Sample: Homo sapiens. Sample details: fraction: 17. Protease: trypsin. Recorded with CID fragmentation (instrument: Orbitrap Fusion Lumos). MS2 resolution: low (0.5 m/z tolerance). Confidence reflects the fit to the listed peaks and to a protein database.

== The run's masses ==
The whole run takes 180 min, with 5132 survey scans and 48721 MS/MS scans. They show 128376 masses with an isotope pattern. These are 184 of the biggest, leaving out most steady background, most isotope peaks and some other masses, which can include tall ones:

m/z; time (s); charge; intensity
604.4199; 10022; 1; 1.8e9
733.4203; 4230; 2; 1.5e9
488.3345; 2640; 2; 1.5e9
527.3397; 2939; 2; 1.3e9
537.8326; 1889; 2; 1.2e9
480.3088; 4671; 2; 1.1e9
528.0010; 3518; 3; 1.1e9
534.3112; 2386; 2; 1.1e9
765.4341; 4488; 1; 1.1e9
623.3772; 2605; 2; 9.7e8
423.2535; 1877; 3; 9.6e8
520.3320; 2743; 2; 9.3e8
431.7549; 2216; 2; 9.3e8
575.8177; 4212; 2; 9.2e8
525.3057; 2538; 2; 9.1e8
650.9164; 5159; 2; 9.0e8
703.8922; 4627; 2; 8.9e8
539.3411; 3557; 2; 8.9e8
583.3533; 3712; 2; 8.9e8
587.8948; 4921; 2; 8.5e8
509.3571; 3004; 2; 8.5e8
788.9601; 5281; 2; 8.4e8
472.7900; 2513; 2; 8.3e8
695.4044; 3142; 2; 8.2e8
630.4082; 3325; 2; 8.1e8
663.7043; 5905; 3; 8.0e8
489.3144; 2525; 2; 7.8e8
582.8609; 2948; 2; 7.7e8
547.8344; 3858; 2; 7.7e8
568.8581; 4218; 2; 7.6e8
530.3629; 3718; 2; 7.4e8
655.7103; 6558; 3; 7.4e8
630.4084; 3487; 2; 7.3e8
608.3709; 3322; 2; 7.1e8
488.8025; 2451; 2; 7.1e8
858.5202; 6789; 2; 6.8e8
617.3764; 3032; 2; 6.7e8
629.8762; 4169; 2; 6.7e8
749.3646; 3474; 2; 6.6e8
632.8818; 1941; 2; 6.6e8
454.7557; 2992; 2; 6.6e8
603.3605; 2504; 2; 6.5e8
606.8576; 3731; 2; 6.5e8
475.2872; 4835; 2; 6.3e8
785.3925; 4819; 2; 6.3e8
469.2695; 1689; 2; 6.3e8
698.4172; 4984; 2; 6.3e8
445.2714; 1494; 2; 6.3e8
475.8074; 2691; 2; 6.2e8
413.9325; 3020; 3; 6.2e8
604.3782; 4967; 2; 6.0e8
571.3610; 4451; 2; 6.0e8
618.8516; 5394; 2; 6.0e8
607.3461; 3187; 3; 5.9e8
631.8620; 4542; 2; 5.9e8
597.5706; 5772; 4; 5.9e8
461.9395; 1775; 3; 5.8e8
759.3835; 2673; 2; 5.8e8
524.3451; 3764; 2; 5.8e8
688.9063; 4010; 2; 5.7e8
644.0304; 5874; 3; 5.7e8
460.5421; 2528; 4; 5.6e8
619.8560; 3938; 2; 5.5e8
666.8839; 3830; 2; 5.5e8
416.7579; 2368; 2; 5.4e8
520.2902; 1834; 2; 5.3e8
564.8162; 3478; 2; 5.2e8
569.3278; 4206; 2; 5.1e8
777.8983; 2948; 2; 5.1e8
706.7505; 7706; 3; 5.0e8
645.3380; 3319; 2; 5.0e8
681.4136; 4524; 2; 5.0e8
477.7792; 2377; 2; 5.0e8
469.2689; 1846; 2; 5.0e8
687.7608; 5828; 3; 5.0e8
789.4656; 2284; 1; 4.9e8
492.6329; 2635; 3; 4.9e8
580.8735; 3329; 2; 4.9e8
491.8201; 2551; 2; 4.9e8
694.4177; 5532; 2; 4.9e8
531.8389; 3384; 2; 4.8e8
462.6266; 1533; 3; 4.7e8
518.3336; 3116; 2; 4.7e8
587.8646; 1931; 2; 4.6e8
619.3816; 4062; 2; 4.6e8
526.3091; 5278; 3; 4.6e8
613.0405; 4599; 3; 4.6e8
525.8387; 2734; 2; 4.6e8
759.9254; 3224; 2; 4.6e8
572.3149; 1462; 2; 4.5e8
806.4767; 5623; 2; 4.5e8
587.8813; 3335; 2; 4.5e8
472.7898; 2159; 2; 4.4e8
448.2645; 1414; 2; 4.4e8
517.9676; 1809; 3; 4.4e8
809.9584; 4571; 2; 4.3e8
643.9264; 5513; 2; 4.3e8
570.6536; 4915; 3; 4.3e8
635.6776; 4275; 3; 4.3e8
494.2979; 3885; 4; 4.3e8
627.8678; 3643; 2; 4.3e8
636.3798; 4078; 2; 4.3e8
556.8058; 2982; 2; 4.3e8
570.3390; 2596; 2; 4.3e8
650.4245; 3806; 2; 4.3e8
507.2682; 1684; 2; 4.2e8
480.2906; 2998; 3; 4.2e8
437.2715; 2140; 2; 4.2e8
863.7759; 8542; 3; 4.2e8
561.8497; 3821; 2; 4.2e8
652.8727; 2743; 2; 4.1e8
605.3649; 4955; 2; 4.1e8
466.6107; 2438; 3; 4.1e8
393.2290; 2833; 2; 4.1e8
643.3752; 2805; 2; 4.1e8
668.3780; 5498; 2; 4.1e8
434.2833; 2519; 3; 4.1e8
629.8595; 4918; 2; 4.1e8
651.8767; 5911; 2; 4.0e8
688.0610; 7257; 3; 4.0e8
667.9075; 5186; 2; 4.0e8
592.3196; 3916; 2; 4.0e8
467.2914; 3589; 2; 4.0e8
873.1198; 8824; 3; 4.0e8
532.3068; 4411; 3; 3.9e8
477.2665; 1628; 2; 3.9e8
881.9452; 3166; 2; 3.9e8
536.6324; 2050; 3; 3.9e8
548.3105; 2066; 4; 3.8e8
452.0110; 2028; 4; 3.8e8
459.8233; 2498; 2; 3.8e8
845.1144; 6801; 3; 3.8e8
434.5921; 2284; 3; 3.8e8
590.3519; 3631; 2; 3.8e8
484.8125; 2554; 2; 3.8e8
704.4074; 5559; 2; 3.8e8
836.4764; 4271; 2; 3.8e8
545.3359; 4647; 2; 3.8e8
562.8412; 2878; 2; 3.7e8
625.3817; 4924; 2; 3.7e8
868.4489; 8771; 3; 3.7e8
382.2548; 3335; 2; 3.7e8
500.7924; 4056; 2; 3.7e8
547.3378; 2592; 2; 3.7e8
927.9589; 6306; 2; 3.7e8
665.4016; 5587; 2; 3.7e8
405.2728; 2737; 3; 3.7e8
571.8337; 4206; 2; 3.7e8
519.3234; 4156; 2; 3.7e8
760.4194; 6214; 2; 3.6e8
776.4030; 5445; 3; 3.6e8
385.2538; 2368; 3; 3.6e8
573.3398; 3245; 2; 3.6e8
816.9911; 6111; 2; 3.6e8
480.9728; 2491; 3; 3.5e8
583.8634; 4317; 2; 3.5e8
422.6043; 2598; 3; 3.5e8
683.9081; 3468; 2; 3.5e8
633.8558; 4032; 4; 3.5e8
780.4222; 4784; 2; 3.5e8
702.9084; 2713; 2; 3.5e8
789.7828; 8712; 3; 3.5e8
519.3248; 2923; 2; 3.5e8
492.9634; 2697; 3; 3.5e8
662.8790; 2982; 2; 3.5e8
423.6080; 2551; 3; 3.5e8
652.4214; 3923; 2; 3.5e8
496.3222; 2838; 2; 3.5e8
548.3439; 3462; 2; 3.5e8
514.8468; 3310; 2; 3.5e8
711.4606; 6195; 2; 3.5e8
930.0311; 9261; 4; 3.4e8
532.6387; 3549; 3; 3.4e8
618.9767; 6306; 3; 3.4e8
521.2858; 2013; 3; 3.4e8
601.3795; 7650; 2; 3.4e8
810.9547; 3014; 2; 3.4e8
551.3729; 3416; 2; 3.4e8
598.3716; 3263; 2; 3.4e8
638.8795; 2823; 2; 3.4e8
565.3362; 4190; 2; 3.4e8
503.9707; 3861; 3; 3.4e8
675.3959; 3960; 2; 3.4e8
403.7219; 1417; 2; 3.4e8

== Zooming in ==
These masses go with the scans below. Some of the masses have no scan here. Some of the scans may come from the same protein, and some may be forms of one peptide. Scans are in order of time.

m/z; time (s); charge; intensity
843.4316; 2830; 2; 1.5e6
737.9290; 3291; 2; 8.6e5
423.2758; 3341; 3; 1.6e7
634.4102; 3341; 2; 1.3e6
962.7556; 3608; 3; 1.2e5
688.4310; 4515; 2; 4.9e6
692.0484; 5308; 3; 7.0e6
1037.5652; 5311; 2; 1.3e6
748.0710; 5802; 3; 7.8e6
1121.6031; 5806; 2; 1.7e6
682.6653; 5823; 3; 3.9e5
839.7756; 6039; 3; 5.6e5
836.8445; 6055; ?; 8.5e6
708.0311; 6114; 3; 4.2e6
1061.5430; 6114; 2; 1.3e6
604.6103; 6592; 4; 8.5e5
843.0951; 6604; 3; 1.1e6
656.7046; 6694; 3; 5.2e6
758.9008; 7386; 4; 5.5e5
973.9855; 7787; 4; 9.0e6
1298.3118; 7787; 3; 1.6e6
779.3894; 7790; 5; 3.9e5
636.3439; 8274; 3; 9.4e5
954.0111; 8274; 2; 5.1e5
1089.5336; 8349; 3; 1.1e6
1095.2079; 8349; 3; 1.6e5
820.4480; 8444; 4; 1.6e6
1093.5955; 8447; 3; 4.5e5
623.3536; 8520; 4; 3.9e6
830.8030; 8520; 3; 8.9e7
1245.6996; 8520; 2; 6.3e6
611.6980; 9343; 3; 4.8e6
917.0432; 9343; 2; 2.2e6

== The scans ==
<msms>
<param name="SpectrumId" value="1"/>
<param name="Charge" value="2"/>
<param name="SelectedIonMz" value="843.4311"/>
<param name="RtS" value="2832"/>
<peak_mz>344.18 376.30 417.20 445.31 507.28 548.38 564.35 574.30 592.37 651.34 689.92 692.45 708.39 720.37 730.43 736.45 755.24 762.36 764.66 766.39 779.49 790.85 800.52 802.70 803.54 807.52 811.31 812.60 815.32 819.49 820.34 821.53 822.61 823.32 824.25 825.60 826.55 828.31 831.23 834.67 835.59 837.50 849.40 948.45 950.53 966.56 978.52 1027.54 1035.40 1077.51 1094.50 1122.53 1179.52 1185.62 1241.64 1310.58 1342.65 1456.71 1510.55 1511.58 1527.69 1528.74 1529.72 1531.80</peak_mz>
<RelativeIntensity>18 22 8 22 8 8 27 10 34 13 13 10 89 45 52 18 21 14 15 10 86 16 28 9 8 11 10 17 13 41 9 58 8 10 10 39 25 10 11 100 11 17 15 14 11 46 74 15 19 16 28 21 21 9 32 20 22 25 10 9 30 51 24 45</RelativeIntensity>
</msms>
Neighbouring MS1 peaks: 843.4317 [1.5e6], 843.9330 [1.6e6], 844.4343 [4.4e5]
Leading candidate: [TMT6plex]-NTFQEEGSGMK[TMT6plex], 0.99
Interpreted peaks:
376.30	y1 +K[TMT6plex]
507.28	y2 +M
651.34	y4 +SG
708.39	y5 +G
837.50	y6 +E
966.56	y7 +E
1094.50	y8 +Q
1241.64	y9 +F
1342.65	y10 +T
344.18	b1 +[TMT6plex]-N
445.31	b2 +T
592.37	b3 +F
720.37	b4 +Q
849.40	b5 +E
978.52	b6 +E
1035.40	b7 +G
1122.53	b8 +S
1179.52	b9 +G
1310.58	b10 +M
948.45	y7-H2O
1077.51	y8-NH3
574.30	b3-H2O
417.20	a2
692.45	a4
950.53	a6
564.35	y3 or a3
834.67	precursor-H2O++

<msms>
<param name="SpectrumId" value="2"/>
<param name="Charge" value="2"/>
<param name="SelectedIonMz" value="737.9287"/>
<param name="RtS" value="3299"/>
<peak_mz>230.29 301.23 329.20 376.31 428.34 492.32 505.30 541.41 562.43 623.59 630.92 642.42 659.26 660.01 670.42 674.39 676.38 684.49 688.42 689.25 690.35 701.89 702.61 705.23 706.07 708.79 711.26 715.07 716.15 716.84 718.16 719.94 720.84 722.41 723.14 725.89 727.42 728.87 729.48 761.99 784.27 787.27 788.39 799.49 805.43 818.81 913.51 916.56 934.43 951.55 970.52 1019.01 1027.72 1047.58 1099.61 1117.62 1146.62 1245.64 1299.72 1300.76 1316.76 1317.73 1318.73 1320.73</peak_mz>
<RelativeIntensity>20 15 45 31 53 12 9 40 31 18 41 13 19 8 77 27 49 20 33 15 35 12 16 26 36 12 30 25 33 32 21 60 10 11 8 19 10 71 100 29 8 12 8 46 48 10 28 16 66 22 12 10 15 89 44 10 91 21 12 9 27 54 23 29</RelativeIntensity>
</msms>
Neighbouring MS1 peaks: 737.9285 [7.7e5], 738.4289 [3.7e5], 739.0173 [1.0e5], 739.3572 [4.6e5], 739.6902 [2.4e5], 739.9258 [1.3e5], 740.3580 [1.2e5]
Leading candidate: [TMT6plex]-VVLEENGEK[TMT6plex], 0.99
Interpreted peaks:
376.31	y1 +K[TMT6plex]
505.30	y2 +E
562.43	y3 +G
676.38	y4 +N
805.43	y5 +E
934.43	y6 +E
1047.58	y7 +L
1146.62	y8 +V
329.20	b1 +[TMT6plex]-V
428.34	b2 +V
541.41	b3 +L
670.42	b4 +E
799.49	b5 +E
913.51	b6 +N
970.52	b7 +G
1099.61	b8 +E
301.23	a1
642.42	a4
728.87	precursor-H2O++

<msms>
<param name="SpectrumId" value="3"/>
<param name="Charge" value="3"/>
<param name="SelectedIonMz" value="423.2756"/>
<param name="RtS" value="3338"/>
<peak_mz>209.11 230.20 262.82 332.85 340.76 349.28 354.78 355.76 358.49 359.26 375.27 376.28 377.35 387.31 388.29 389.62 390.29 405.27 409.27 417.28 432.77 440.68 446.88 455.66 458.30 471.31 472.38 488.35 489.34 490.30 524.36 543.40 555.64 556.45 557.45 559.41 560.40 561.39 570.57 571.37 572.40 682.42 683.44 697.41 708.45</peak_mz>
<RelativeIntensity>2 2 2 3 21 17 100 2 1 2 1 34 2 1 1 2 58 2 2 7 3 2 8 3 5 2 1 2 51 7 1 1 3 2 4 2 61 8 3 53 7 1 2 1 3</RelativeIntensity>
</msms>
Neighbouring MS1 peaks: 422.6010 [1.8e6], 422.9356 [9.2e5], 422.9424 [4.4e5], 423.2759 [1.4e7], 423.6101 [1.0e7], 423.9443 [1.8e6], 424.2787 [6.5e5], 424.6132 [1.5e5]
Leading candidate: [TMT6plex]-EVLHALK[TMT6plex], 0.99
Interpreted peaks:
376.28	y1 +K[TMT6plex]
489.34	y2 +L
560.40	y3 +A
349.28	y4++ +H
458.30	b2 +[TMT6plex]-EV
571.37	b3 +L
708.45	b4 +H
354.78	b4++
390.29	b5++ +A
446.88	b6++ +L
471.31	y2-H2O
377.35	y1 13C
490.30	y2 13C
561.39	y3 13C
572.40	b3 13C

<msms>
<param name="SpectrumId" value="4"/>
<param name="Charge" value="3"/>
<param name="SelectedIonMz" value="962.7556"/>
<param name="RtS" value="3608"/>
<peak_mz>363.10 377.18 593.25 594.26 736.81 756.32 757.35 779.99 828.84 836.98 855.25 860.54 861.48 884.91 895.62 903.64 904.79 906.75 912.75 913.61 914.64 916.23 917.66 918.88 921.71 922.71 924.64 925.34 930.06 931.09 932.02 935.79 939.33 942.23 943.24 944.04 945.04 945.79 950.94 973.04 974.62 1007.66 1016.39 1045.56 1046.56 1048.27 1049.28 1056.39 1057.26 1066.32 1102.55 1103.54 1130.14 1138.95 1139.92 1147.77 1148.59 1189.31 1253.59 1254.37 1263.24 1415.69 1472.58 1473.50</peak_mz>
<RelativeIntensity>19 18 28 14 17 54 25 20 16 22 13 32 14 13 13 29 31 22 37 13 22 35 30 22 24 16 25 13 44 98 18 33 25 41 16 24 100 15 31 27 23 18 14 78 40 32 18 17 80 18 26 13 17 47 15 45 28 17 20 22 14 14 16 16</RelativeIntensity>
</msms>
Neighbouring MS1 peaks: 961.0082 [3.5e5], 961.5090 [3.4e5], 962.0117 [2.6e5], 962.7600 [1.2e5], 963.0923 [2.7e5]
Leading candidate: [TMT6plex]-FPSGNQGGAGPSQGSGGGTGGSVYTEDND, 0.99
Interpreted peaks:
363.10	y3 +DND
593.25	y5 +TE
756.32	y6 +Y
855.25	y7 +V
942.23	y8 +S
1056.39	y10 +GG
1415.69	y15
1472.58	y16 +G
377.18	b1 +[TMT6plex]-F
860.54	b6
974.62	b8 +GG
1045.56	b9 +A
1102.55	b10 +G
779.99	b15++
836.98	b17++ +GG
916.23	b19++ +GT
973.04	b21++ +GG
1016.39	b22++ +S
1066.32	b23++ +V
1147.77	b24++ +Y
925.34	y8-NH3
1007.66	b22-H2O++
1057.26	b23-H2O++
1189.31	b25-H2O++
1253.59	b26-H2O++ or y13-H2O
594.26	y5 13C
757.35	y6 13C
861.48	b6 13C
943.24	y8 13C
1046.56	b9 13C
1103.54	b10 13C
1473.50	y16 13C

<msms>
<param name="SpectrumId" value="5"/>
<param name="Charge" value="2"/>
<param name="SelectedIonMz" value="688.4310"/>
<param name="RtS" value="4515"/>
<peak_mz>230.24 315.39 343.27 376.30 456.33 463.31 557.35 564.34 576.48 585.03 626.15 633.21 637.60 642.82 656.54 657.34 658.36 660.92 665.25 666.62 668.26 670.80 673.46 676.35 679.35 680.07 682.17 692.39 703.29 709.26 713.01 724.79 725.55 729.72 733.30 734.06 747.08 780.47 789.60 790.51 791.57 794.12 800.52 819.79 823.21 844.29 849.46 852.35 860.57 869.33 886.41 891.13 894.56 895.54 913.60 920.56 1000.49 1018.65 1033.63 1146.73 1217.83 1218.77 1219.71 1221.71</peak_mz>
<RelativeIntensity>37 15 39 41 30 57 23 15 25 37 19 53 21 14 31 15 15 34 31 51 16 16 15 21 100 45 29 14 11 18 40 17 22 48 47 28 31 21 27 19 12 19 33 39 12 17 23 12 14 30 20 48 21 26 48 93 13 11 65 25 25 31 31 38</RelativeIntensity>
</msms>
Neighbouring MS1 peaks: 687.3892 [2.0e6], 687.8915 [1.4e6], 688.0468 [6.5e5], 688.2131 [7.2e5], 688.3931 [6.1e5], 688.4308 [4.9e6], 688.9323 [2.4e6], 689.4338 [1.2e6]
Leading candidate: [TMT6plex]-LITENLSK[TMT6plex], 0.98
Interpreted peaks:
376.30	y1 +K[TMT6plex]
463.31	y2 +S
576.48	y3 +L
920.56	y6 +TEN
1033.63	y7 +I
343.27	b1 +[TMT6plex]-L
456.33	b2 +I
557.35	b3 +T
800.52	b5 +EN
913.60	b6 +L
1000.49	b7 +S
673.46	y4-NH3
895.54	b6-H2O
315.39	a1
679.35	precursor-H2O++

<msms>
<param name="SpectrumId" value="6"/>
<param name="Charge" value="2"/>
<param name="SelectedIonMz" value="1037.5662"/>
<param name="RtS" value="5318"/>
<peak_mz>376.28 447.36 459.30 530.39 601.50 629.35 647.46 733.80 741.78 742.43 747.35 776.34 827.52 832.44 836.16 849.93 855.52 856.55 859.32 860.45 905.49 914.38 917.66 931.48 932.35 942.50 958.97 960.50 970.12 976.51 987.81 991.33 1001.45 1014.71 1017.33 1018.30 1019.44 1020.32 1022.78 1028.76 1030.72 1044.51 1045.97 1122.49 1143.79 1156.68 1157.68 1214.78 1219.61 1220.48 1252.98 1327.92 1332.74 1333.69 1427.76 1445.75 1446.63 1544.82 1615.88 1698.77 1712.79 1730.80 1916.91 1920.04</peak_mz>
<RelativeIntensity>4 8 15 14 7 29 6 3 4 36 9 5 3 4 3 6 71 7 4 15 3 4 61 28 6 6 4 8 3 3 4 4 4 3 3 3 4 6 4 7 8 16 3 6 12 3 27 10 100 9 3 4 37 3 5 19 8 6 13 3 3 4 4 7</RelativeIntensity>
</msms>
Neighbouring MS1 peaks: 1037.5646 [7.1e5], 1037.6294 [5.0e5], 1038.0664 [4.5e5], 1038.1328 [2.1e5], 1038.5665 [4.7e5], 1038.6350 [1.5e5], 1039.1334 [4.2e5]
Leading candidate: [TMT6plex]-NDAVILPSC[Carbamidomethyl]VEAEAK[TMT6plex], 0.99
Interpreted peaks:
376.28	y1 +K[TMT6plex]
447.36	y2 +A
647.46	y4 +AE
776.34	y5 +E
1122.49	y8 +SC[Carbamidomethyl]V
1219.61	y9 +P
1332.74	y10 +L
1445.75	y11 +I
1544.82	y12 +V
1615.88	y13 +A
1730.80	y14 +D
459.30	b2 +[TMT6plex]-ND
530.39	b3 +A
629.35	b4 +V
742.43	b5 +I
855.52	b6 +L
1698.77	b14
827.52	a6
1028.76	precursor-H2O++
856.55	b6 13C
1220.48	y9 13C
1333.69	y10 13C
1446.63	y11 13C

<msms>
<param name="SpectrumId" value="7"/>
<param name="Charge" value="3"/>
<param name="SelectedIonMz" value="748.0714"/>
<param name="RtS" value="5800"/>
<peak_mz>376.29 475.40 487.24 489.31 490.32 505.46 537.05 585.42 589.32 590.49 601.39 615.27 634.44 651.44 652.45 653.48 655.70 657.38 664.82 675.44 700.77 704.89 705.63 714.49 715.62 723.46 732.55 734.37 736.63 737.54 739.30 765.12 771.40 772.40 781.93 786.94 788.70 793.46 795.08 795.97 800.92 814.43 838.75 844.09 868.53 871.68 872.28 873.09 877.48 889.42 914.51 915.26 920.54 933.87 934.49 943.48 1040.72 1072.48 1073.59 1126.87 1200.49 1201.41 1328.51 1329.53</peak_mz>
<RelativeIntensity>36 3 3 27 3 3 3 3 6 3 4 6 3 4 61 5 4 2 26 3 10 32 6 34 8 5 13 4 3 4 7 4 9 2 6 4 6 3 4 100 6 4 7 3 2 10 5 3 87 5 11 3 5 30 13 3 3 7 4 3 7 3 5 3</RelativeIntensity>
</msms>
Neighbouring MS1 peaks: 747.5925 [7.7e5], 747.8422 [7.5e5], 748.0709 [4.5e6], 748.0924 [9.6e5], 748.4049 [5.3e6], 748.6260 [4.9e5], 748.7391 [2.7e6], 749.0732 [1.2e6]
Leading candidate: [TMT6plex]-EEIIGN[Deamidated]GEQQYVYLK[TMT6plex], 0.95
Interpreted peaks:
376.29	y1 +K[TMT6plex]
489.31	y2 +L
652.45	y3 +Y
914.51	y5 +YV
601.39	b3 +[TMT6plex]-EEI
714.49	b4 +I
771.40	b5 +G
943.48	b7 +N[Deamidated]G
1072.48	b8 +E
1200.49	b9 +Q
1328.51	b10 +Q
664.82	b10++
795.97	b12++ +YV
877.48	b13++ +Y
933.87	b14++ +L
490.32	y2 13C
653.48	y3 13C
715.62	b4 13C
772.40	b5 13C
1073.59	b8 13C
1201.41	b9 13C
1329.53	b10 13C

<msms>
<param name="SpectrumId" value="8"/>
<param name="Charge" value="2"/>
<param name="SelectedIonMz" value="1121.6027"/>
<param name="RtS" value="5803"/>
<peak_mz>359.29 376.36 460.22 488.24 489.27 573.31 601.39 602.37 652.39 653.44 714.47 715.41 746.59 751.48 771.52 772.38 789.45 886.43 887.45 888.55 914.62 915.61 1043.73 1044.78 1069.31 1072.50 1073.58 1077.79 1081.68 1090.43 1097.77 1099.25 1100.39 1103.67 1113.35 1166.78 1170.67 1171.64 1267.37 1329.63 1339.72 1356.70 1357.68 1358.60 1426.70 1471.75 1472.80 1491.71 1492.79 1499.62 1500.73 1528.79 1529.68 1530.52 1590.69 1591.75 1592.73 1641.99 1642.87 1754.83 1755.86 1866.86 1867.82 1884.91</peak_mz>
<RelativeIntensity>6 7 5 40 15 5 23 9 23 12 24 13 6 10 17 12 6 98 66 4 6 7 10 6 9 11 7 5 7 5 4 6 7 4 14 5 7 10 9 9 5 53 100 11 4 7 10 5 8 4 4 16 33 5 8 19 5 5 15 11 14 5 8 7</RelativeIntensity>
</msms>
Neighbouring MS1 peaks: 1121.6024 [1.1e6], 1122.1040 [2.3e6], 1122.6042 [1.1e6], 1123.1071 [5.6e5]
Same neutral mass as scan 7, at another charge and at about the same time. The peaks in common include that scan's b3, b4, b5, b8, y1, y3 and y5.
Leading candidate: [TMT6plex]-EEIIGN[Deamidated]GEQQYVYLK[TMT6plex], 0.99
Interpreted peaks:
376.36	y1 +K[TMT6plex]
652.39	y3 +YL
751.48	y4 +V
914.62	y5 +Y
1170.67	y7 +QQ
1356.70	y9 +GE
1471.75	y10 +N[Deamidated]
1528.79	y11 +G
1641.99	y12 +I
1754.83	y13 +I
488.24	b2 +[TMT6plex]-EE
601.39	b3 +I
714.47	b4 +I
771.52	b5 +G
886.43	b6 +N[Deamidated]
1072.50	b8 +GE
1491.71	b11 +QQY
1590.69	b12 +V
1866.86	b14 +YL
1339.72	y9-NH3
460.22	a2
573.31	a3
1113.35	precursor-NH3++
602.37	b3 13C
653.44	y3 13C
715.41	b4 13C
887.45	b6 13C
1073.58	b8 13C
1755.86	y13 13C

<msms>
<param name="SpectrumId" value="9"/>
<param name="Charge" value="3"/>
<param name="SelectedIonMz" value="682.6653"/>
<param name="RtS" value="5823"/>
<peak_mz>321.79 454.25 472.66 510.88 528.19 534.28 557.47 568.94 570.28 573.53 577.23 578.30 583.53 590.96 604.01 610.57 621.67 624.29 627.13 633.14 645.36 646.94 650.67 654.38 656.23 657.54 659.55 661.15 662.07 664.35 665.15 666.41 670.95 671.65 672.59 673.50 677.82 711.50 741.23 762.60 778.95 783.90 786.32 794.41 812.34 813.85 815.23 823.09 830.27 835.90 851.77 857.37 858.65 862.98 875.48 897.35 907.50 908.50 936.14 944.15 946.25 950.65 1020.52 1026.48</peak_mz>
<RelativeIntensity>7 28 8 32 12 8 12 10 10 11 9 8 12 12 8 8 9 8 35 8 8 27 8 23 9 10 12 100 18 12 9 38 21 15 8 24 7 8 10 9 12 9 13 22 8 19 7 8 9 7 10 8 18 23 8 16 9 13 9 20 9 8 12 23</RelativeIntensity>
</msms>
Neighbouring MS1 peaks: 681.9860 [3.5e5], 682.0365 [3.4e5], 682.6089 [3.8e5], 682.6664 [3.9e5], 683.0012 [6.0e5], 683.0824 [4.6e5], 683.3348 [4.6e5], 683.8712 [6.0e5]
Leading candidate: [TMT6plex]-SDYAQLLEDM[Oxidation]QNAFR, 0.90
Interpreted peaks:
897.35	y7
1026.48	y8 +E
570.28	y9++ +L
627.13	y10++ +L
666.41	b4
794.41	b5 +Q
907.50	b6 +L
1020.52	b7 +L
510.88	b7++
633.14	b9++ +ED
862.98	b13++
577.23	b3-H2O

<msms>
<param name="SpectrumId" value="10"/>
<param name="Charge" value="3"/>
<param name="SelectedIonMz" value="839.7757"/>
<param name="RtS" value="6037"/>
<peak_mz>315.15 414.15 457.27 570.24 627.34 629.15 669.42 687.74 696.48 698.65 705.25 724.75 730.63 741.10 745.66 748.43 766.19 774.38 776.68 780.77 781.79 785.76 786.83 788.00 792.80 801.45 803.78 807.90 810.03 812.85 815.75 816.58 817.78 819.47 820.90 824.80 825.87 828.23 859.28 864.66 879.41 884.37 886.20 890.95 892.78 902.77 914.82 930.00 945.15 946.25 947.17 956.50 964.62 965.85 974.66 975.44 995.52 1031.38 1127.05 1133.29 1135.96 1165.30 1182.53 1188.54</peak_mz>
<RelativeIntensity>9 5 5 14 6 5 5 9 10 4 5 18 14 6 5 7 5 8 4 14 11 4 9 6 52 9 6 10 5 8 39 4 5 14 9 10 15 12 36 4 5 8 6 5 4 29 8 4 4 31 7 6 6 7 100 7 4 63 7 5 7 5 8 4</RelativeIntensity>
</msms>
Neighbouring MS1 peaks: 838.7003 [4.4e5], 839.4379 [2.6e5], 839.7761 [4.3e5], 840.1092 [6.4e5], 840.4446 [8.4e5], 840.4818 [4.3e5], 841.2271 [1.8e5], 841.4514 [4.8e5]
Leading candidate: no reliable match

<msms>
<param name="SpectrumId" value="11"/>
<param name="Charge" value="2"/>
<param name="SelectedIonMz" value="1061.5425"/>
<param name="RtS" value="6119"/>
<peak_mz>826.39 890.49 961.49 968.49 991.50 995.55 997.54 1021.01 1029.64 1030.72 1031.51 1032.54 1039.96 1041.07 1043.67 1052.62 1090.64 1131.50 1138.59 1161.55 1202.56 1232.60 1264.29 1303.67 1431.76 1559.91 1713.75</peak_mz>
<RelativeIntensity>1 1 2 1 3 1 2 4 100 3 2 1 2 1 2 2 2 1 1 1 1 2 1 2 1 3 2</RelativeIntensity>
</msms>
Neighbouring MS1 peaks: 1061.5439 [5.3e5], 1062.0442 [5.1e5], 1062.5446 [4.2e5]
Leading candidate: [TMT6plex]-DM[Oxidation]AGAQAAAVALNEEFLR, 0.90
Interpreted peaks:
991.50	y8
1090.64	y9 +V
1303.67	y12 +AAA
1559.91	y15 +GAQ
1131.50	b10
1202.56	b11 +A

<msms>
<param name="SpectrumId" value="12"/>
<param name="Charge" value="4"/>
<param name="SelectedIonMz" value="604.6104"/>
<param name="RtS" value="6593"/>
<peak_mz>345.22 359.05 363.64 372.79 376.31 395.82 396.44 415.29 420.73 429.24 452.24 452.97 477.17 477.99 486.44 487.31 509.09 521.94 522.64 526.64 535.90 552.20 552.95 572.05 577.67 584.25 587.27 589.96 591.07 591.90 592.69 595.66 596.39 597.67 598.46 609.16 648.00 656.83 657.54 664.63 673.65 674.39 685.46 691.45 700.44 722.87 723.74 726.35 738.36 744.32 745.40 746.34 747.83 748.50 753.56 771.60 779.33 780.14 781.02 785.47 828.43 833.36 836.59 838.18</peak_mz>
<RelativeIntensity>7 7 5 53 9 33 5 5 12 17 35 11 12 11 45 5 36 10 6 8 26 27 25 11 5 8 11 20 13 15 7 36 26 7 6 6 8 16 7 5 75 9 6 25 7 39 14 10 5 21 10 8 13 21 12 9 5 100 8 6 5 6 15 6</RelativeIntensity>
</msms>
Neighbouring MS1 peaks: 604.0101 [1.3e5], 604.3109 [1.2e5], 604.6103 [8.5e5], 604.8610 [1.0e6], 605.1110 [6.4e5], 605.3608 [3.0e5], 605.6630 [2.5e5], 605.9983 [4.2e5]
Leading candidate: [TMT6plex]-DFN[Deamidated]HINVELSLLGK[TMT6plex]K[TMT6plex], 0.95
Interpreted peaks:
376.31	y1 +K[TMT6plex]
395.82	y3++ +GK[TMT6plex]
452.24	y4++ +L
509.09	y5++ +L
609.16	y7++ +LS
673.65	y8++ +E
722.87	y9++ +V
780.14	y10++ +N
836.59	y11++ +I
345.22	b1 +[TMT6plex]-D
744.32	b4 +FN[Deamidated]H
372.79	b4++
429.24	b5++ +I
486.44	b6++ +N
535.90	b7++ +V
656.83	b9++ +EL
700.44	b10++ +S
726.35	b4-H2O
691.45	b10-H2O++ or y14+++
745.40	b4 13C

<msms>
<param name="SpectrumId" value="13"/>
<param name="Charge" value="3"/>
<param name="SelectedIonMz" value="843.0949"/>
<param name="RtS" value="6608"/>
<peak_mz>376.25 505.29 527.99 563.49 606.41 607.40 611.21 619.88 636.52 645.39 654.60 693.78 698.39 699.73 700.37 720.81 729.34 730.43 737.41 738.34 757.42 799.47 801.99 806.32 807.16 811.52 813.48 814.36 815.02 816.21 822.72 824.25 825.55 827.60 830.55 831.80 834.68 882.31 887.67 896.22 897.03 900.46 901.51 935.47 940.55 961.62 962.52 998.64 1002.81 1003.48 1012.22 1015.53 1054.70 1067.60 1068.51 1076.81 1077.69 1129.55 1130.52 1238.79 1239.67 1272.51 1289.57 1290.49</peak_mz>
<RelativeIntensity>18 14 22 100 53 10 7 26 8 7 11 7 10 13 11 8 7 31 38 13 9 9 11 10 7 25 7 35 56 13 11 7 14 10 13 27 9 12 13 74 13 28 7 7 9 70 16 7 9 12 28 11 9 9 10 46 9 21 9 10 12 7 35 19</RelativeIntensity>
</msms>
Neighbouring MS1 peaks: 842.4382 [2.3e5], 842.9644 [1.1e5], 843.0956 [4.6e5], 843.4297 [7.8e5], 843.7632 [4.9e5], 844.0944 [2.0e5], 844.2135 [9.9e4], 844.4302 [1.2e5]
Leading candidate: [TMT6plex]-FHLALENAIC[Carbamidomethyl]NDYMTEK[TMT6plex], 0.99
Interpreted peaks:
376.25	y1 +K[TMT6plex]
505.29	y2 +E
606.41	y3 +T
737.41	y4 +M
900.46	y5 +Y
1015.53	y6 +D
1129.55	y7 +N
1289.57	y8 +C[Carbamidomethyl]
645.39	y8++
698.39	b4
811.52	b5 +L
940.55	b6 +E
1054.70	b7 +N
527.99	b7++
563.49	b8++ +A
1238.79	b9 +I
619.88	b9++
700.37	b10++ +C[Carbamidomethyl]
814.36	b12++ +ND
896.22	b13++ +Y
961.62	b14++ +M
1012.22	b15++ +T
1076.81	b16++ +E
1272.51	y8-NH3
607.40	y3 13C
738.34	y4 13C
901.51	y5 13C
1130.52	y7 13C
1290.49	y8 13C

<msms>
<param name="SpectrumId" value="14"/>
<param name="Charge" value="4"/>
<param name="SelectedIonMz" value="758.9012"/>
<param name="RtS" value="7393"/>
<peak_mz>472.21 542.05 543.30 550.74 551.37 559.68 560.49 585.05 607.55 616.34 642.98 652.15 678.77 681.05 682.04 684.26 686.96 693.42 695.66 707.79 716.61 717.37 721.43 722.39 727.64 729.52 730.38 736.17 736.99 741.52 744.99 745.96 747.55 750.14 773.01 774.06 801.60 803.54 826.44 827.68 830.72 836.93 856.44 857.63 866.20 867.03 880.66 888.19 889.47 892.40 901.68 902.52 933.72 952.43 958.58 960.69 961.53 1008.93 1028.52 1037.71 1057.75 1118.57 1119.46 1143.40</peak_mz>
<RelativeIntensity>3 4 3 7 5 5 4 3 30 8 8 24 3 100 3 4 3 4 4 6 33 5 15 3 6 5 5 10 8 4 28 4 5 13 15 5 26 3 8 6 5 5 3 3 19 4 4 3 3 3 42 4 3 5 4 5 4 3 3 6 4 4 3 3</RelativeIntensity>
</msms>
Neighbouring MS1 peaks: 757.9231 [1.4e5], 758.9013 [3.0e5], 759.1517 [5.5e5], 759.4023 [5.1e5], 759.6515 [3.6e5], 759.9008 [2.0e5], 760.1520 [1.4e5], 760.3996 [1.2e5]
Leading candidate: [TMT6plex]-SFLGSPAAGTLAELQPPVQLPAEGC[Carbamidomethyl]HR, 0.99
Interpreted peaks:
472.21	y3 +C[Carbamidomethyl]HR
729.52	y6 +AEG
826.44	y7 +P
681.05	y12++
744.99	y13++ +Q
801.60	y14++ +L
866.20	y15++ +E
901.68	y16++ +A
721.43	b5
889.47	b7 +PA
960.69	b8 +A
1118.57	b10 +GT
652.15	b12++ +LA
716.61	b13++ +E
773.01	b14++ +L
736.17	y13-H2O++
722.39	b5 13C
961.53	b8 13C
1119.46	b10 13C

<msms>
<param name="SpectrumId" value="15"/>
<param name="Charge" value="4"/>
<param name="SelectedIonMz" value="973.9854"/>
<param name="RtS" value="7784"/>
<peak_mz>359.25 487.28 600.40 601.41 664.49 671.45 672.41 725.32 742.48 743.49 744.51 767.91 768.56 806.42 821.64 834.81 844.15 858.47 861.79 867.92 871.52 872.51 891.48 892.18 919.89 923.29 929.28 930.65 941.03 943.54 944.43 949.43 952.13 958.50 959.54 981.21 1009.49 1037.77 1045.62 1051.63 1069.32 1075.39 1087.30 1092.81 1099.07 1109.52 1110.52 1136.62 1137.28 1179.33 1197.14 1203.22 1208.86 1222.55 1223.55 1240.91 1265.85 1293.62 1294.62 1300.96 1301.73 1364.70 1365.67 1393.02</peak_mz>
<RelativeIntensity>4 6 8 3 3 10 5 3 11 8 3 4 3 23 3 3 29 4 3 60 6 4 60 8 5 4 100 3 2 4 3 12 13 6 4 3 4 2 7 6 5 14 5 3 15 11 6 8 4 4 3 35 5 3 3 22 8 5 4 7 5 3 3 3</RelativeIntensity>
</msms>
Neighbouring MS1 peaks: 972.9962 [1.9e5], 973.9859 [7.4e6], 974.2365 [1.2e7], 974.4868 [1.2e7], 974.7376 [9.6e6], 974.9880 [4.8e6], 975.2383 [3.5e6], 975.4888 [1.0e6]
Leading candidate: [TMT6plex]-LADDVDLEQVANETHGHVGADLAALC[Trioxidation]SEAALQAIR, 0.90
Interpreted peaks:
359.25	y3 +AIR
487.28	y4 +Q
600.40	y5 +L
671.45	y6 +A
742.48	y7 +A
871.52	y8 +E
958.50	y9 +S
1109.52	y10 +C[Trioxidation]
1222.55	y11 +L
1293.62	y12 +A
1364.70	y13 +A
858.47	b6
1037.77	b17++
1087.30	b18++ +V
806.42	b21+++ +GAD
844.15	b22+++ +L
867.92	b23+++ +A
891.48	b24+++ +A
929.28	b25+++ +L
943.54	a7
601.41	y5 13C
672.41	y6 13C
872.51	y8 13C
959.54	y9 13C
1110.52	y10 13C
1294.62	y12 13C
1365.67	y13 13C

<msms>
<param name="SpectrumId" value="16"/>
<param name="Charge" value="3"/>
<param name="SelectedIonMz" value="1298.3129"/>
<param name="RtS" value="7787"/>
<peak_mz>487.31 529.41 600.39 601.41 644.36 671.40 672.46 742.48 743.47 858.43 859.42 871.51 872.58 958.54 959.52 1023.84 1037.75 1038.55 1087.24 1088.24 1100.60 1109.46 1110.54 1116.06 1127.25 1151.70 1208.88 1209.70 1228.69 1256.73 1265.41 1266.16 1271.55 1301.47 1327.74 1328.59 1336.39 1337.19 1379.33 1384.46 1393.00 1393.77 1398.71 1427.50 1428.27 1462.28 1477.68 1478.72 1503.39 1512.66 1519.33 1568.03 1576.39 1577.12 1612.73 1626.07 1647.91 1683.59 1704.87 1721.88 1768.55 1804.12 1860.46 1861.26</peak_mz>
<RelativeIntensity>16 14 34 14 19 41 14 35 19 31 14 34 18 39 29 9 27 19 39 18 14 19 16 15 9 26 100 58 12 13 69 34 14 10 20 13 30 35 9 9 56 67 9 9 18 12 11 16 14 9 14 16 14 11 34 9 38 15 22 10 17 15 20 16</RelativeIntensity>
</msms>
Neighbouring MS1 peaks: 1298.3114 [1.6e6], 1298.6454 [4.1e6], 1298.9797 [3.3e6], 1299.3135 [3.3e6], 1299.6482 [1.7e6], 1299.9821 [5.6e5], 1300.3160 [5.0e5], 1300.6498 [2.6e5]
Same neutral mass as scan 15, in a different charge state and at about the same time. Recurring here: that scan's b18++, y4, y5, y6, y7, y8, y9 and y10.
Leading candidate: [TMT6plex]-LADDVDLEQVANETHGHVGADLAALC[Trioxidation]SEAALQAIR, 0.90
Interpreted peaks:
487.31	y4
600.39	y5 +L
671.40	y6 +A
742.48	y7 +A
871.51	y8 +E
958.54	y9 +S
1109.46	y10 +C[Trioxidation]
1477.68	y14
529.41	b3 +[TMT6plex]-LAD
644.36	b4 +D
858.43	b6 +VD
1100.60	b8 +LE
1228.69	b9 +Q
1327.74	b10 +V
1398.71	b11 +A
1512.66	b12 +N
1037.75	b17++
1087.24	b18++ +V
1208.88	b21++ +GAD
1265.41	b22++ +L
1336.39	b24++ +AA
1393.00	b25++ +L
1576.39	b28++ +C[Trioxidation]SE
601.41	y5 13C
672.46	y6 13C
859.42	b6 13C
872.58	y8 13C
959.52	y9 13C
1110.54	y10 13C
1328.59	b10 13C

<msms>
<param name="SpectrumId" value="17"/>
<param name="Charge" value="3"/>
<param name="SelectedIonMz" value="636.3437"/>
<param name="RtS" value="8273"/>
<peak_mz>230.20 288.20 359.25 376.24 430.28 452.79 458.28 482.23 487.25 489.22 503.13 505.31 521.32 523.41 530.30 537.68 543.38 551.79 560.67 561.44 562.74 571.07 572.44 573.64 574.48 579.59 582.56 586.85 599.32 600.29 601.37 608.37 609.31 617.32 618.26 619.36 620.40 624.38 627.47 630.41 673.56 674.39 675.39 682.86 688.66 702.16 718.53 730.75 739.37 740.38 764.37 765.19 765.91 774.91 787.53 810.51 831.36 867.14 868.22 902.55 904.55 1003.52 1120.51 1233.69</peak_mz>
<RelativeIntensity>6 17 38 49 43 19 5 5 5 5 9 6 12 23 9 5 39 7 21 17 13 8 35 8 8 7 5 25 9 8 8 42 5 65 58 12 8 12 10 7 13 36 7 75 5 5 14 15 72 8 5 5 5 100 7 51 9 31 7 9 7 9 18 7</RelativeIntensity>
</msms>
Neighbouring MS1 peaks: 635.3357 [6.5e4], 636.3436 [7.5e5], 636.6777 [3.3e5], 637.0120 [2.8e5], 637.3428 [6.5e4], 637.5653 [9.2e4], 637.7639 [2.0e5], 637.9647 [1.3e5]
Leading candidate: [TMT6plex]-LLDM[Oxidation]GETDLMLAALR, 0.99
Interpreted peaks:
288.20	y2 +LR
359.25	y3 +A
430.28	y4 +A
543.38	y5 +L
674.39	y6 +M
787.53	y7 +L
902.55	y8 +D
1003.52	y9 +T
718.53	b4
904.55	b6 +GE
452.79	b6++
503.13	b7++ +T
1120.51	b8 +D
560.67	b8++
1233.69	b9 +L
617.32	b9++
682.86	b10++ +M
739.37	b11++ +L
774.91	b12++ +A
810.51	b13++ +A
867.14	b14++ +L
551.79	b8-H2O++
608.37	b9-H2O++
765.91	b12-H2O++
630.41	precursor-H2O+++
675.39	y6 13C

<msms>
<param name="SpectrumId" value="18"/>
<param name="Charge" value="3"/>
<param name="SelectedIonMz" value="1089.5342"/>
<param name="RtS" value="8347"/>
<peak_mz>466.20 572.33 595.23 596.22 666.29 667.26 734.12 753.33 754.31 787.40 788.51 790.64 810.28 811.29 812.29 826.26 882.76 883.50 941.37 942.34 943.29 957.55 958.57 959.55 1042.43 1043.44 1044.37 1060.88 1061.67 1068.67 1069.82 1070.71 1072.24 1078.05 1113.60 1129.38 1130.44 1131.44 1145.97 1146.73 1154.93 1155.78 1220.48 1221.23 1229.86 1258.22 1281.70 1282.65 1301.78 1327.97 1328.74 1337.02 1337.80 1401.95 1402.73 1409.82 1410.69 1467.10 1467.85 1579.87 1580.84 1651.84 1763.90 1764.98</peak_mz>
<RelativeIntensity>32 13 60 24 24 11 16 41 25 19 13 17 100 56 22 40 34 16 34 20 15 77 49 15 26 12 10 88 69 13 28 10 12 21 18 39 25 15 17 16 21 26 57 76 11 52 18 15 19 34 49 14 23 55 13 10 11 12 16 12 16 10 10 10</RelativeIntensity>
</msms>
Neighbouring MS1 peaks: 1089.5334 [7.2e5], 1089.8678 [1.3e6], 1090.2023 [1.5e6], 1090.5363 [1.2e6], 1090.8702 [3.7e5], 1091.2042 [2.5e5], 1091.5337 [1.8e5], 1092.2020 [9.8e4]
Leading candidate: [TMT6plex]-NDLSQGIQPVQGLALC[Carbamidomethyl]TLSTMGSAEMC[Carbamidomethyl]R, 0.99
Interpreted peaks:
466.20	y3 +MC[Carbamidomethyl]R
595.23	y4 +E
666.29	y5 +A
753.33	y6 +S
810.28	y7 +G
941.37	y8 +M
1042.43	y9 +T
1129.38	y10 +S
1155.78	y21++
572.33	b3 +[TMT6plex]-NDL
787.40	b5 +SQ
957.55	b7 +GI
1281.70	b10 +QPV
1409.82	b11 +Q
1579.87	b13 +GL
826.26	b14++ +A
1763.90	b15 +L
882.76	b15++
1069.82	b18++ +C[Carbamidomethyl]TL
1337.02	b24++
1467.10	b26++ +EM
1060.88	b18-H2O++
1327.97	b24-H2O++
596.22	y4 13C
667.26	y5 13C
754.31	y6 13C
811.29	y7 13C
942.34	y8 13C
958.57	b7 13C
1043.44	y9 13C
1130.44	y10 13C
1282.65	b10 13C
1410.69	b11 13C
1764.98	b15 13C

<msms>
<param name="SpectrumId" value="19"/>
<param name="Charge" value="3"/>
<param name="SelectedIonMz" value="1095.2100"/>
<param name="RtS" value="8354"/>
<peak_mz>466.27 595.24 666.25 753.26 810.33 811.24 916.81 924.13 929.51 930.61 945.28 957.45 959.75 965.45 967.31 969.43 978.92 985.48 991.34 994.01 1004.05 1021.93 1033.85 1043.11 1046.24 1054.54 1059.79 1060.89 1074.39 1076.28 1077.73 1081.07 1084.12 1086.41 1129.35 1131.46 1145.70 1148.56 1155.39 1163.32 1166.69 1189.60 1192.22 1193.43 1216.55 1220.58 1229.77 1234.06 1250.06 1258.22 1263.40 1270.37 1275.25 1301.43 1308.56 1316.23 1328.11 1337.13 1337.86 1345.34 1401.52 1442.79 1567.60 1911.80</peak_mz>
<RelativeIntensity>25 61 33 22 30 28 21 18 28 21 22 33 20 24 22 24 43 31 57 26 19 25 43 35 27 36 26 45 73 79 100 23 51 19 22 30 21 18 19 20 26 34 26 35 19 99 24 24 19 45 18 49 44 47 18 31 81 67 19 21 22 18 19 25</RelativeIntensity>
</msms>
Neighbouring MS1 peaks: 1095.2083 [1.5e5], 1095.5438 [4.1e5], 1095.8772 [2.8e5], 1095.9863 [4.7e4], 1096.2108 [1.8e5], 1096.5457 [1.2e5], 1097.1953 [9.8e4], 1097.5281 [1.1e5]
Leading candidate: [TMT6plex]-N[Deamidated]DLSQGIQPVQGLALC[Carbamidomethyl]TLSTM[Oxidation]GSAEMC[Carbamidomethyl]R, 0.25; or [TMT6plex]-NDLSQGIQP[Oxidation]VQGLALC[Carbamidomethyl]TLSTMGSAEMC[Carbamidomethyl]R selected as M+1, 0.15; or [TMT6plex]-NDLSQGIQPVQGLALC[Carbamidomethyl]TLSTM[Oxidation]GSAEMC[Carbamidomethyl]R selected as M+1, 0.10
Interpreted peaks (best match):
466.27	y3 +MC[Carbamidomethyl]R
595.24	y4 +E
666.25	y5 +A
753.26	y6 +S
810.33	y7 +G
957.45	y8 +M[Oxidation]
1086.41	b8
1345.34	b24++
1166.69	b9-NH3

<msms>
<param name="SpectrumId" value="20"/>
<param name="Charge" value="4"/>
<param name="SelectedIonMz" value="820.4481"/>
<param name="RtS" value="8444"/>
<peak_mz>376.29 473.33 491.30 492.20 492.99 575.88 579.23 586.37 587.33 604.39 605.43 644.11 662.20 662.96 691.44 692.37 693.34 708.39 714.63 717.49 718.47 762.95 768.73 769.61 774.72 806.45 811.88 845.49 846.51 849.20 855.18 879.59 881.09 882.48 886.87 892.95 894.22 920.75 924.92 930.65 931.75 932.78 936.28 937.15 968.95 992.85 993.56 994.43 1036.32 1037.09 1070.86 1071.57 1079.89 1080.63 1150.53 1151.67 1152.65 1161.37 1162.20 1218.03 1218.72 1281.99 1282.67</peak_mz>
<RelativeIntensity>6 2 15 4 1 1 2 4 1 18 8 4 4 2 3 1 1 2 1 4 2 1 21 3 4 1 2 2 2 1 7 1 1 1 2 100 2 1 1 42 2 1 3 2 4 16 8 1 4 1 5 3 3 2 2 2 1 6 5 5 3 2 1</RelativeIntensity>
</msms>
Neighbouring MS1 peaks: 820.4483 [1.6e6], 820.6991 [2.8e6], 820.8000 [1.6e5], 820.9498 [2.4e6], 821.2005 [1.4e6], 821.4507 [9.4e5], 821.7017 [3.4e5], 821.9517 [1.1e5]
Leading candidate: [TMT6plex]-VC[Carbamidomethyl]TQLLVSRPDEENISSYLQLIDK[TMT6plex], 0.99
Interpreted peaks:
376.29	y1 +K[TMT6plex]
491.30	y2 +D
604.39	y3 +I
717.49	y4 +L
644.11	b9++
936.28	b14++
992.85	b15++ +I
1036.32	b16++ +S
1079.89	b17++ +S
1161.37	b18++ +Y
473.33	y2-H2O
586.37	y3-H2O
492.20	y2 13C
587.33	y3-H2O 13C
605.43	y3 13C

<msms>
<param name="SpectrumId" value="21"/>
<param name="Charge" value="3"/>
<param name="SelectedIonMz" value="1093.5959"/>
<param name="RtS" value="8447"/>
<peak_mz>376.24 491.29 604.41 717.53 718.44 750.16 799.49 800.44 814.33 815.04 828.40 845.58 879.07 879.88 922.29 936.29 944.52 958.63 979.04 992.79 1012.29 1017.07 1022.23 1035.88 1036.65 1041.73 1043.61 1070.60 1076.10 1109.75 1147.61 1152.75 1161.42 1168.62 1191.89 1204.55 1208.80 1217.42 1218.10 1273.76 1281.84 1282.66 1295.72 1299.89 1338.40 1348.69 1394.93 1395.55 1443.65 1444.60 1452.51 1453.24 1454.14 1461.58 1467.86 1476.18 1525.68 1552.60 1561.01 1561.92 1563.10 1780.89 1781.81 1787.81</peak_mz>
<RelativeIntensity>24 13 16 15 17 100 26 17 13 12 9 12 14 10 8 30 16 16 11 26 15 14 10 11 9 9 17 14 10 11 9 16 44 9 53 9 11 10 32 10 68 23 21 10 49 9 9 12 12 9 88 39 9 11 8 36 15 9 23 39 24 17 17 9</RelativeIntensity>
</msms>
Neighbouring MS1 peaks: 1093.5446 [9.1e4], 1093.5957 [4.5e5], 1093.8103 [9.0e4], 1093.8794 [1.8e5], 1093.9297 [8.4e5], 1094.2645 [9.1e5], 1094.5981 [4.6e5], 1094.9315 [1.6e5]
The same neutral mass as scan 20, at another charge and at about the same time. The peaks in common include that scan's b14++, b15++, b16++, b18++, y1, y2, y3 and y4.
Leading candidate: [TMT6plex]-VC[Carbamidomethyl]TQLLVSRPDEENISSYLQLIDK[TMT6plex], 0.99
Interpreted peaks:
376.24	y1 +K[TMT6plex]
491.29	y2 +D
604.41	y3 +I
717.53	y4 +L
845.58	y5 +Q
958.63	y6 +L
1295.72	y9 +SSY
1780.89	y13
1168.62	y18++
1476.18	y23++
718.44	b4
944.52	b6 +LL
1043.61	b7 +V
750.16	b11++
879.07	b13++ +EE
936.29	b14++ +N
992.79	b15++ +I
1035.88	b16++ +S
1161.42	b18++ +SY
1218.10	b19++ +L
1281.84	b20++ +Q
1338.40	b21++ +L
1394.93	b22++ +I
1452.51	b23++ +D
1109.75	y17-H2O++
1070.60	b17-H2O++
814.33	b12++ or b5-NH3
1208.80	y8 or b19-H2O++
1781.81	y13 13C

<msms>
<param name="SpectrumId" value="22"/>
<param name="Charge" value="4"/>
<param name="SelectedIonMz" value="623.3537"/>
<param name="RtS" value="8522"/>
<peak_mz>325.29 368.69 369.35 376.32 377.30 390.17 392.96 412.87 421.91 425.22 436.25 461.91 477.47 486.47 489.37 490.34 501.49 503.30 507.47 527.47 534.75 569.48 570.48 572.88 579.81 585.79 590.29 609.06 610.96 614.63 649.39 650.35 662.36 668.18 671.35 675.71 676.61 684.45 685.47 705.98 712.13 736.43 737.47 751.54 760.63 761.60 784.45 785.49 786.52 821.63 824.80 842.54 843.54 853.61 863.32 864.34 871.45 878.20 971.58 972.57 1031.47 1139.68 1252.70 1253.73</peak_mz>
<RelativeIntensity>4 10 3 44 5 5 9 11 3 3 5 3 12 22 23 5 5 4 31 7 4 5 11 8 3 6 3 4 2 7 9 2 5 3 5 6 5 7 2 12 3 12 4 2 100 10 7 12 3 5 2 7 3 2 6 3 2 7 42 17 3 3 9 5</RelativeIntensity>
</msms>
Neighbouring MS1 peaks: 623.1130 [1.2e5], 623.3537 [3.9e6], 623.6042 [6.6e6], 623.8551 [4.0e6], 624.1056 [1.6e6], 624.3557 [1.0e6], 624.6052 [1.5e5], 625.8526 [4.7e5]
Leading candidate: [TMT6plex]-ILIDTGEPAIPEYISC[Carbamidomethyl]LK[TMT6plex], 0.99
Interpreted peaks:
376.32	y1 +K[TMT6plex]
489.37	y2 +L
649.39	y3 +C[Carbamidomethyl]
736.43	y4 +S
368.69	y4++
425.22	y5++ +I
712.13	y10++
760.63	y11++ +P
853.61	y13++ +GE
569.48	b3 +[TMT6plex]-ILI
684.45	b4 +D
785.49	b5 +T
842.54	b6 +G
971.58	b7 +E
486.47	b7++
1139.68	b9 +PA
570.48	b9++
1252.70	b10 +I
821.63	b13++ +PEY
377.30	y1 13C
490.34	y2 13C
650.35	y3 13C
685.47	b4 13C
737.47	y4 13C
786.52	b5 13C
843.54	b6 13C
972.57	b7 13C
1253.73	b10 13C

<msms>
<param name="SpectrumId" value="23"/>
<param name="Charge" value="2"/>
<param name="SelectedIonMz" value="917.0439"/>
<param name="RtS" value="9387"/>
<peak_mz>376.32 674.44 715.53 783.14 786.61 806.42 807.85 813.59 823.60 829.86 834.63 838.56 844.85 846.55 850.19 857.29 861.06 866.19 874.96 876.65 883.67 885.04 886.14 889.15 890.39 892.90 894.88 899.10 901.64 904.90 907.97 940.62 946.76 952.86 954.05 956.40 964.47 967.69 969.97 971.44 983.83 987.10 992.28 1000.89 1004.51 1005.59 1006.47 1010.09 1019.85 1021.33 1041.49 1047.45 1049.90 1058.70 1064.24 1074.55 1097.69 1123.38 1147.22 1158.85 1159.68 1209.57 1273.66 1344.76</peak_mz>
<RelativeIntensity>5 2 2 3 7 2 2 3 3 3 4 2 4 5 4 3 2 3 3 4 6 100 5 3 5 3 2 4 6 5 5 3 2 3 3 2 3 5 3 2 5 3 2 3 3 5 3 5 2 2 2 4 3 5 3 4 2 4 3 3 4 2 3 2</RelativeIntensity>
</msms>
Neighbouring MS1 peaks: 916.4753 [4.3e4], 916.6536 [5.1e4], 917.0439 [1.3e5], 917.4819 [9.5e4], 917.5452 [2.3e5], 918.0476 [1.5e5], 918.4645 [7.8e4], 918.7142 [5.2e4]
Leading candidate: [TMT6plex]-LAM[Oxidation]LEEDLLALK[TMT6plex], 0.99
Interpreted peaks:
376.32	y1 +K[TMT6plex]
786.61	y5
901.64	y6 +D
1159.68	y8 +EE
674.44	b4
1273.66	b9
1344.76	b10 +A
883.67	y6-H2O

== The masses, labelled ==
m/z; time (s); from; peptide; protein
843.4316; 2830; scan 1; [TMT6plex]-NTFQEEGSGMK[TMT6plex]; SAMD4A
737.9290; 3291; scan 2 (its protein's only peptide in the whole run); [TMT6plex]-VVLEENGEK[TMT6plex]; SASS6 (rests on one peptide)
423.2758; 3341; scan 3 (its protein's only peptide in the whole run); [TMT6plex]-EVLHALK[TMT6plex]; MAIP1 (rests on one peptide)
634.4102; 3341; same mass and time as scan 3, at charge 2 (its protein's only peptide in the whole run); [TMT6plex]-EVLHALK[TMT6plex]; MAIP1 (rests on one peptide)
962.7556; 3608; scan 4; [TMT6plex]-FPSGNQGGAGPSQGSGGGTGGSVYTEDND; VCP
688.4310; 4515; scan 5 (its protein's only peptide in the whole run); [TMT6plex]-LITENLSK[TMT6plex]; ARAP2 (rests on one peptide)
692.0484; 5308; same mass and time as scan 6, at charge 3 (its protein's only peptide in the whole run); [TMT6plex]-NDAVILPSC[Carbamidomethyl]VEAEAK[TMT6plex]; MORC3 (rests on one peptide)
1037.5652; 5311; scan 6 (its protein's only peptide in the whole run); [TMT6plex]-NDAVILPSC[Carbamidomethyl]VEAEAK[TMT6plex]; MORC3 (rests on one peptide)
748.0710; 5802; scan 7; [TMT6plex]-EEIIGN[Deamidated]GEQQYVYLK[TMT6plex]; LACTB2
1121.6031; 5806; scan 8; [TMT6plex]-EEIIGN[Deamidated]GEQQYVYLK[TMT6plex]; LACTB2
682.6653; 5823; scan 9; [TMT6plex]-SDYAQLLEDM[Oxidation]QNAFR; ATP6V1A
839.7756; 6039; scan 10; unlabelled; -
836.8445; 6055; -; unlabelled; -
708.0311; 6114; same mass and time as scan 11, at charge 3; [TMT6plex]-DM[Oxidation]AGAQAAAVALNEEFLR; DSG2
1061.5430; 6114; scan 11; [TMT6plex]-DM[Oxidation]AGAQAAAVALNEEFLR; DSG2
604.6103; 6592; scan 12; [TMT6plex]-DFN[Deamidated]HINVELSLLGK[TMT6plex]K[TMT6plex]; RPL9
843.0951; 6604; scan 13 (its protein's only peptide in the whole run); [TMT6plex]-FHLALENAIC[Carbamidomethyl]NDYMTEK[TMT6plex]; FUT11 (rests on one peptide)
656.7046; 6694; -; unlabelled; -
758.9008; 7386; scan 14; [TMT6plex]-SFLGSPAAGTLAELQPPVQLPAEGC[Carbamidomethyl]HR; CAMSAP1
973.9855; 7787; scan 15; [TMT6plex]-LADDVDLEQVANETHGHVGADLAALC[Trioxidation]SEAALQAIR; VCP
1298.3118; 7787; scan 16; [TMT6plex]-LADDVDLEQVANETHGHVGADLAALC[Trioxidation]SEAALQAIR; VCP
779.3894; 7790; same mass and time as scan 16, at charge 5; [TMT6plex]-LADDVDLEQVANETHGHVGADLAALC[Trioxidation]SEAALQAIR; VCP
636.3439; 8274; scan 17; [TMT6plex]-LLDM[Oxidation]GETDLMLAALR; UNC45A
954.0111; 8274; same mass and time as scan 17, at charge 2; [TMT6plex]-LLDM[Oxidation]GETDLMLAALR; UNC45A
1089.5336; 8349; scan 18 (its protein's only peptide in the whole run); [TMT6plex]-NDLSQGIQPVQGLALC[Carbamidomethyl]TLSTMGSAEMC[Carbamidomethyl]R; AP1G2 (rests on one peptide)
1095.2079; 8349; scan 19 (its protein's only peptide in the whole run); [TMT6plex]-N[Deamidated]DLSQGIQPVQGLALC[Carbamidomethyl]TLSTM[Oxidation]GSAEMC[Carbamidomethyl]R (only a guess); AP1G2, if the peptide is right (rests on one peptide)
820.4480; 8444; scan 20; [TMT6plex]-VC[Carbamidomethyl]TQLLVSRPDEENISSYLQLIDK[TMT6plex]; SAMD4A
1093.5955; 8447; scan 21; [TMT6plex]-VC[Carbamidomethyl]TQLLVSRPDEENISSYLQLIDK[TMT6plex]; SAMD4A
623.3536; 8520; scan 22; [TMT6plex]-ILIDTGEPAIPEYISC[Carbamidomethyl]LK[TMT6plex]; LACTB2
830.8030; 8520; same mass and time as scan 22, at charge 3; [TMT6plex]-ILIDTGEPAIPEYISC[Carbamidomethyl]LK[TMT6plex]; LACTB2
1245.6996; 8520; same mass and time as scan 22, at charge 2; [TMT6plex]-ILIDTGEPAIPEYISC[Carbamidomethyl]LK[TMT6plex]; LACTB2
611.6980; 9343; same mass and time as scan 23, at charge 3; [TMT6plex]-LAM[Oxidation]LEEDLLALK[TMT6plex]; HIBCH
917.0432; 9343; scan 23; [TMT6plex]-LAM[Oxidation]LEEDLLALK[TMT6plex]; HIBCH

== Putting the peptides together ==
- Scans 1, 20 and 21: 2 peptides of Protein Smaug homolog 1 (SAMD4A, Q9UPU9). These scans cover residues 316-326 and 504-527 of its 718 residues.
- Scans 4, 15 and 16: 2 peptides of Transitional endoplasmic reticulum ATPase (VCP, P55072). These scans cover residues 390-424 and 773-801 of its 806 residues.
- Scans 7, 8 and 22: 2 peptides of Endoribonuclease LACTB2 (LACTB2, Q53H82). These scans cover residues 43-60 and 111-125 of its 288 residues.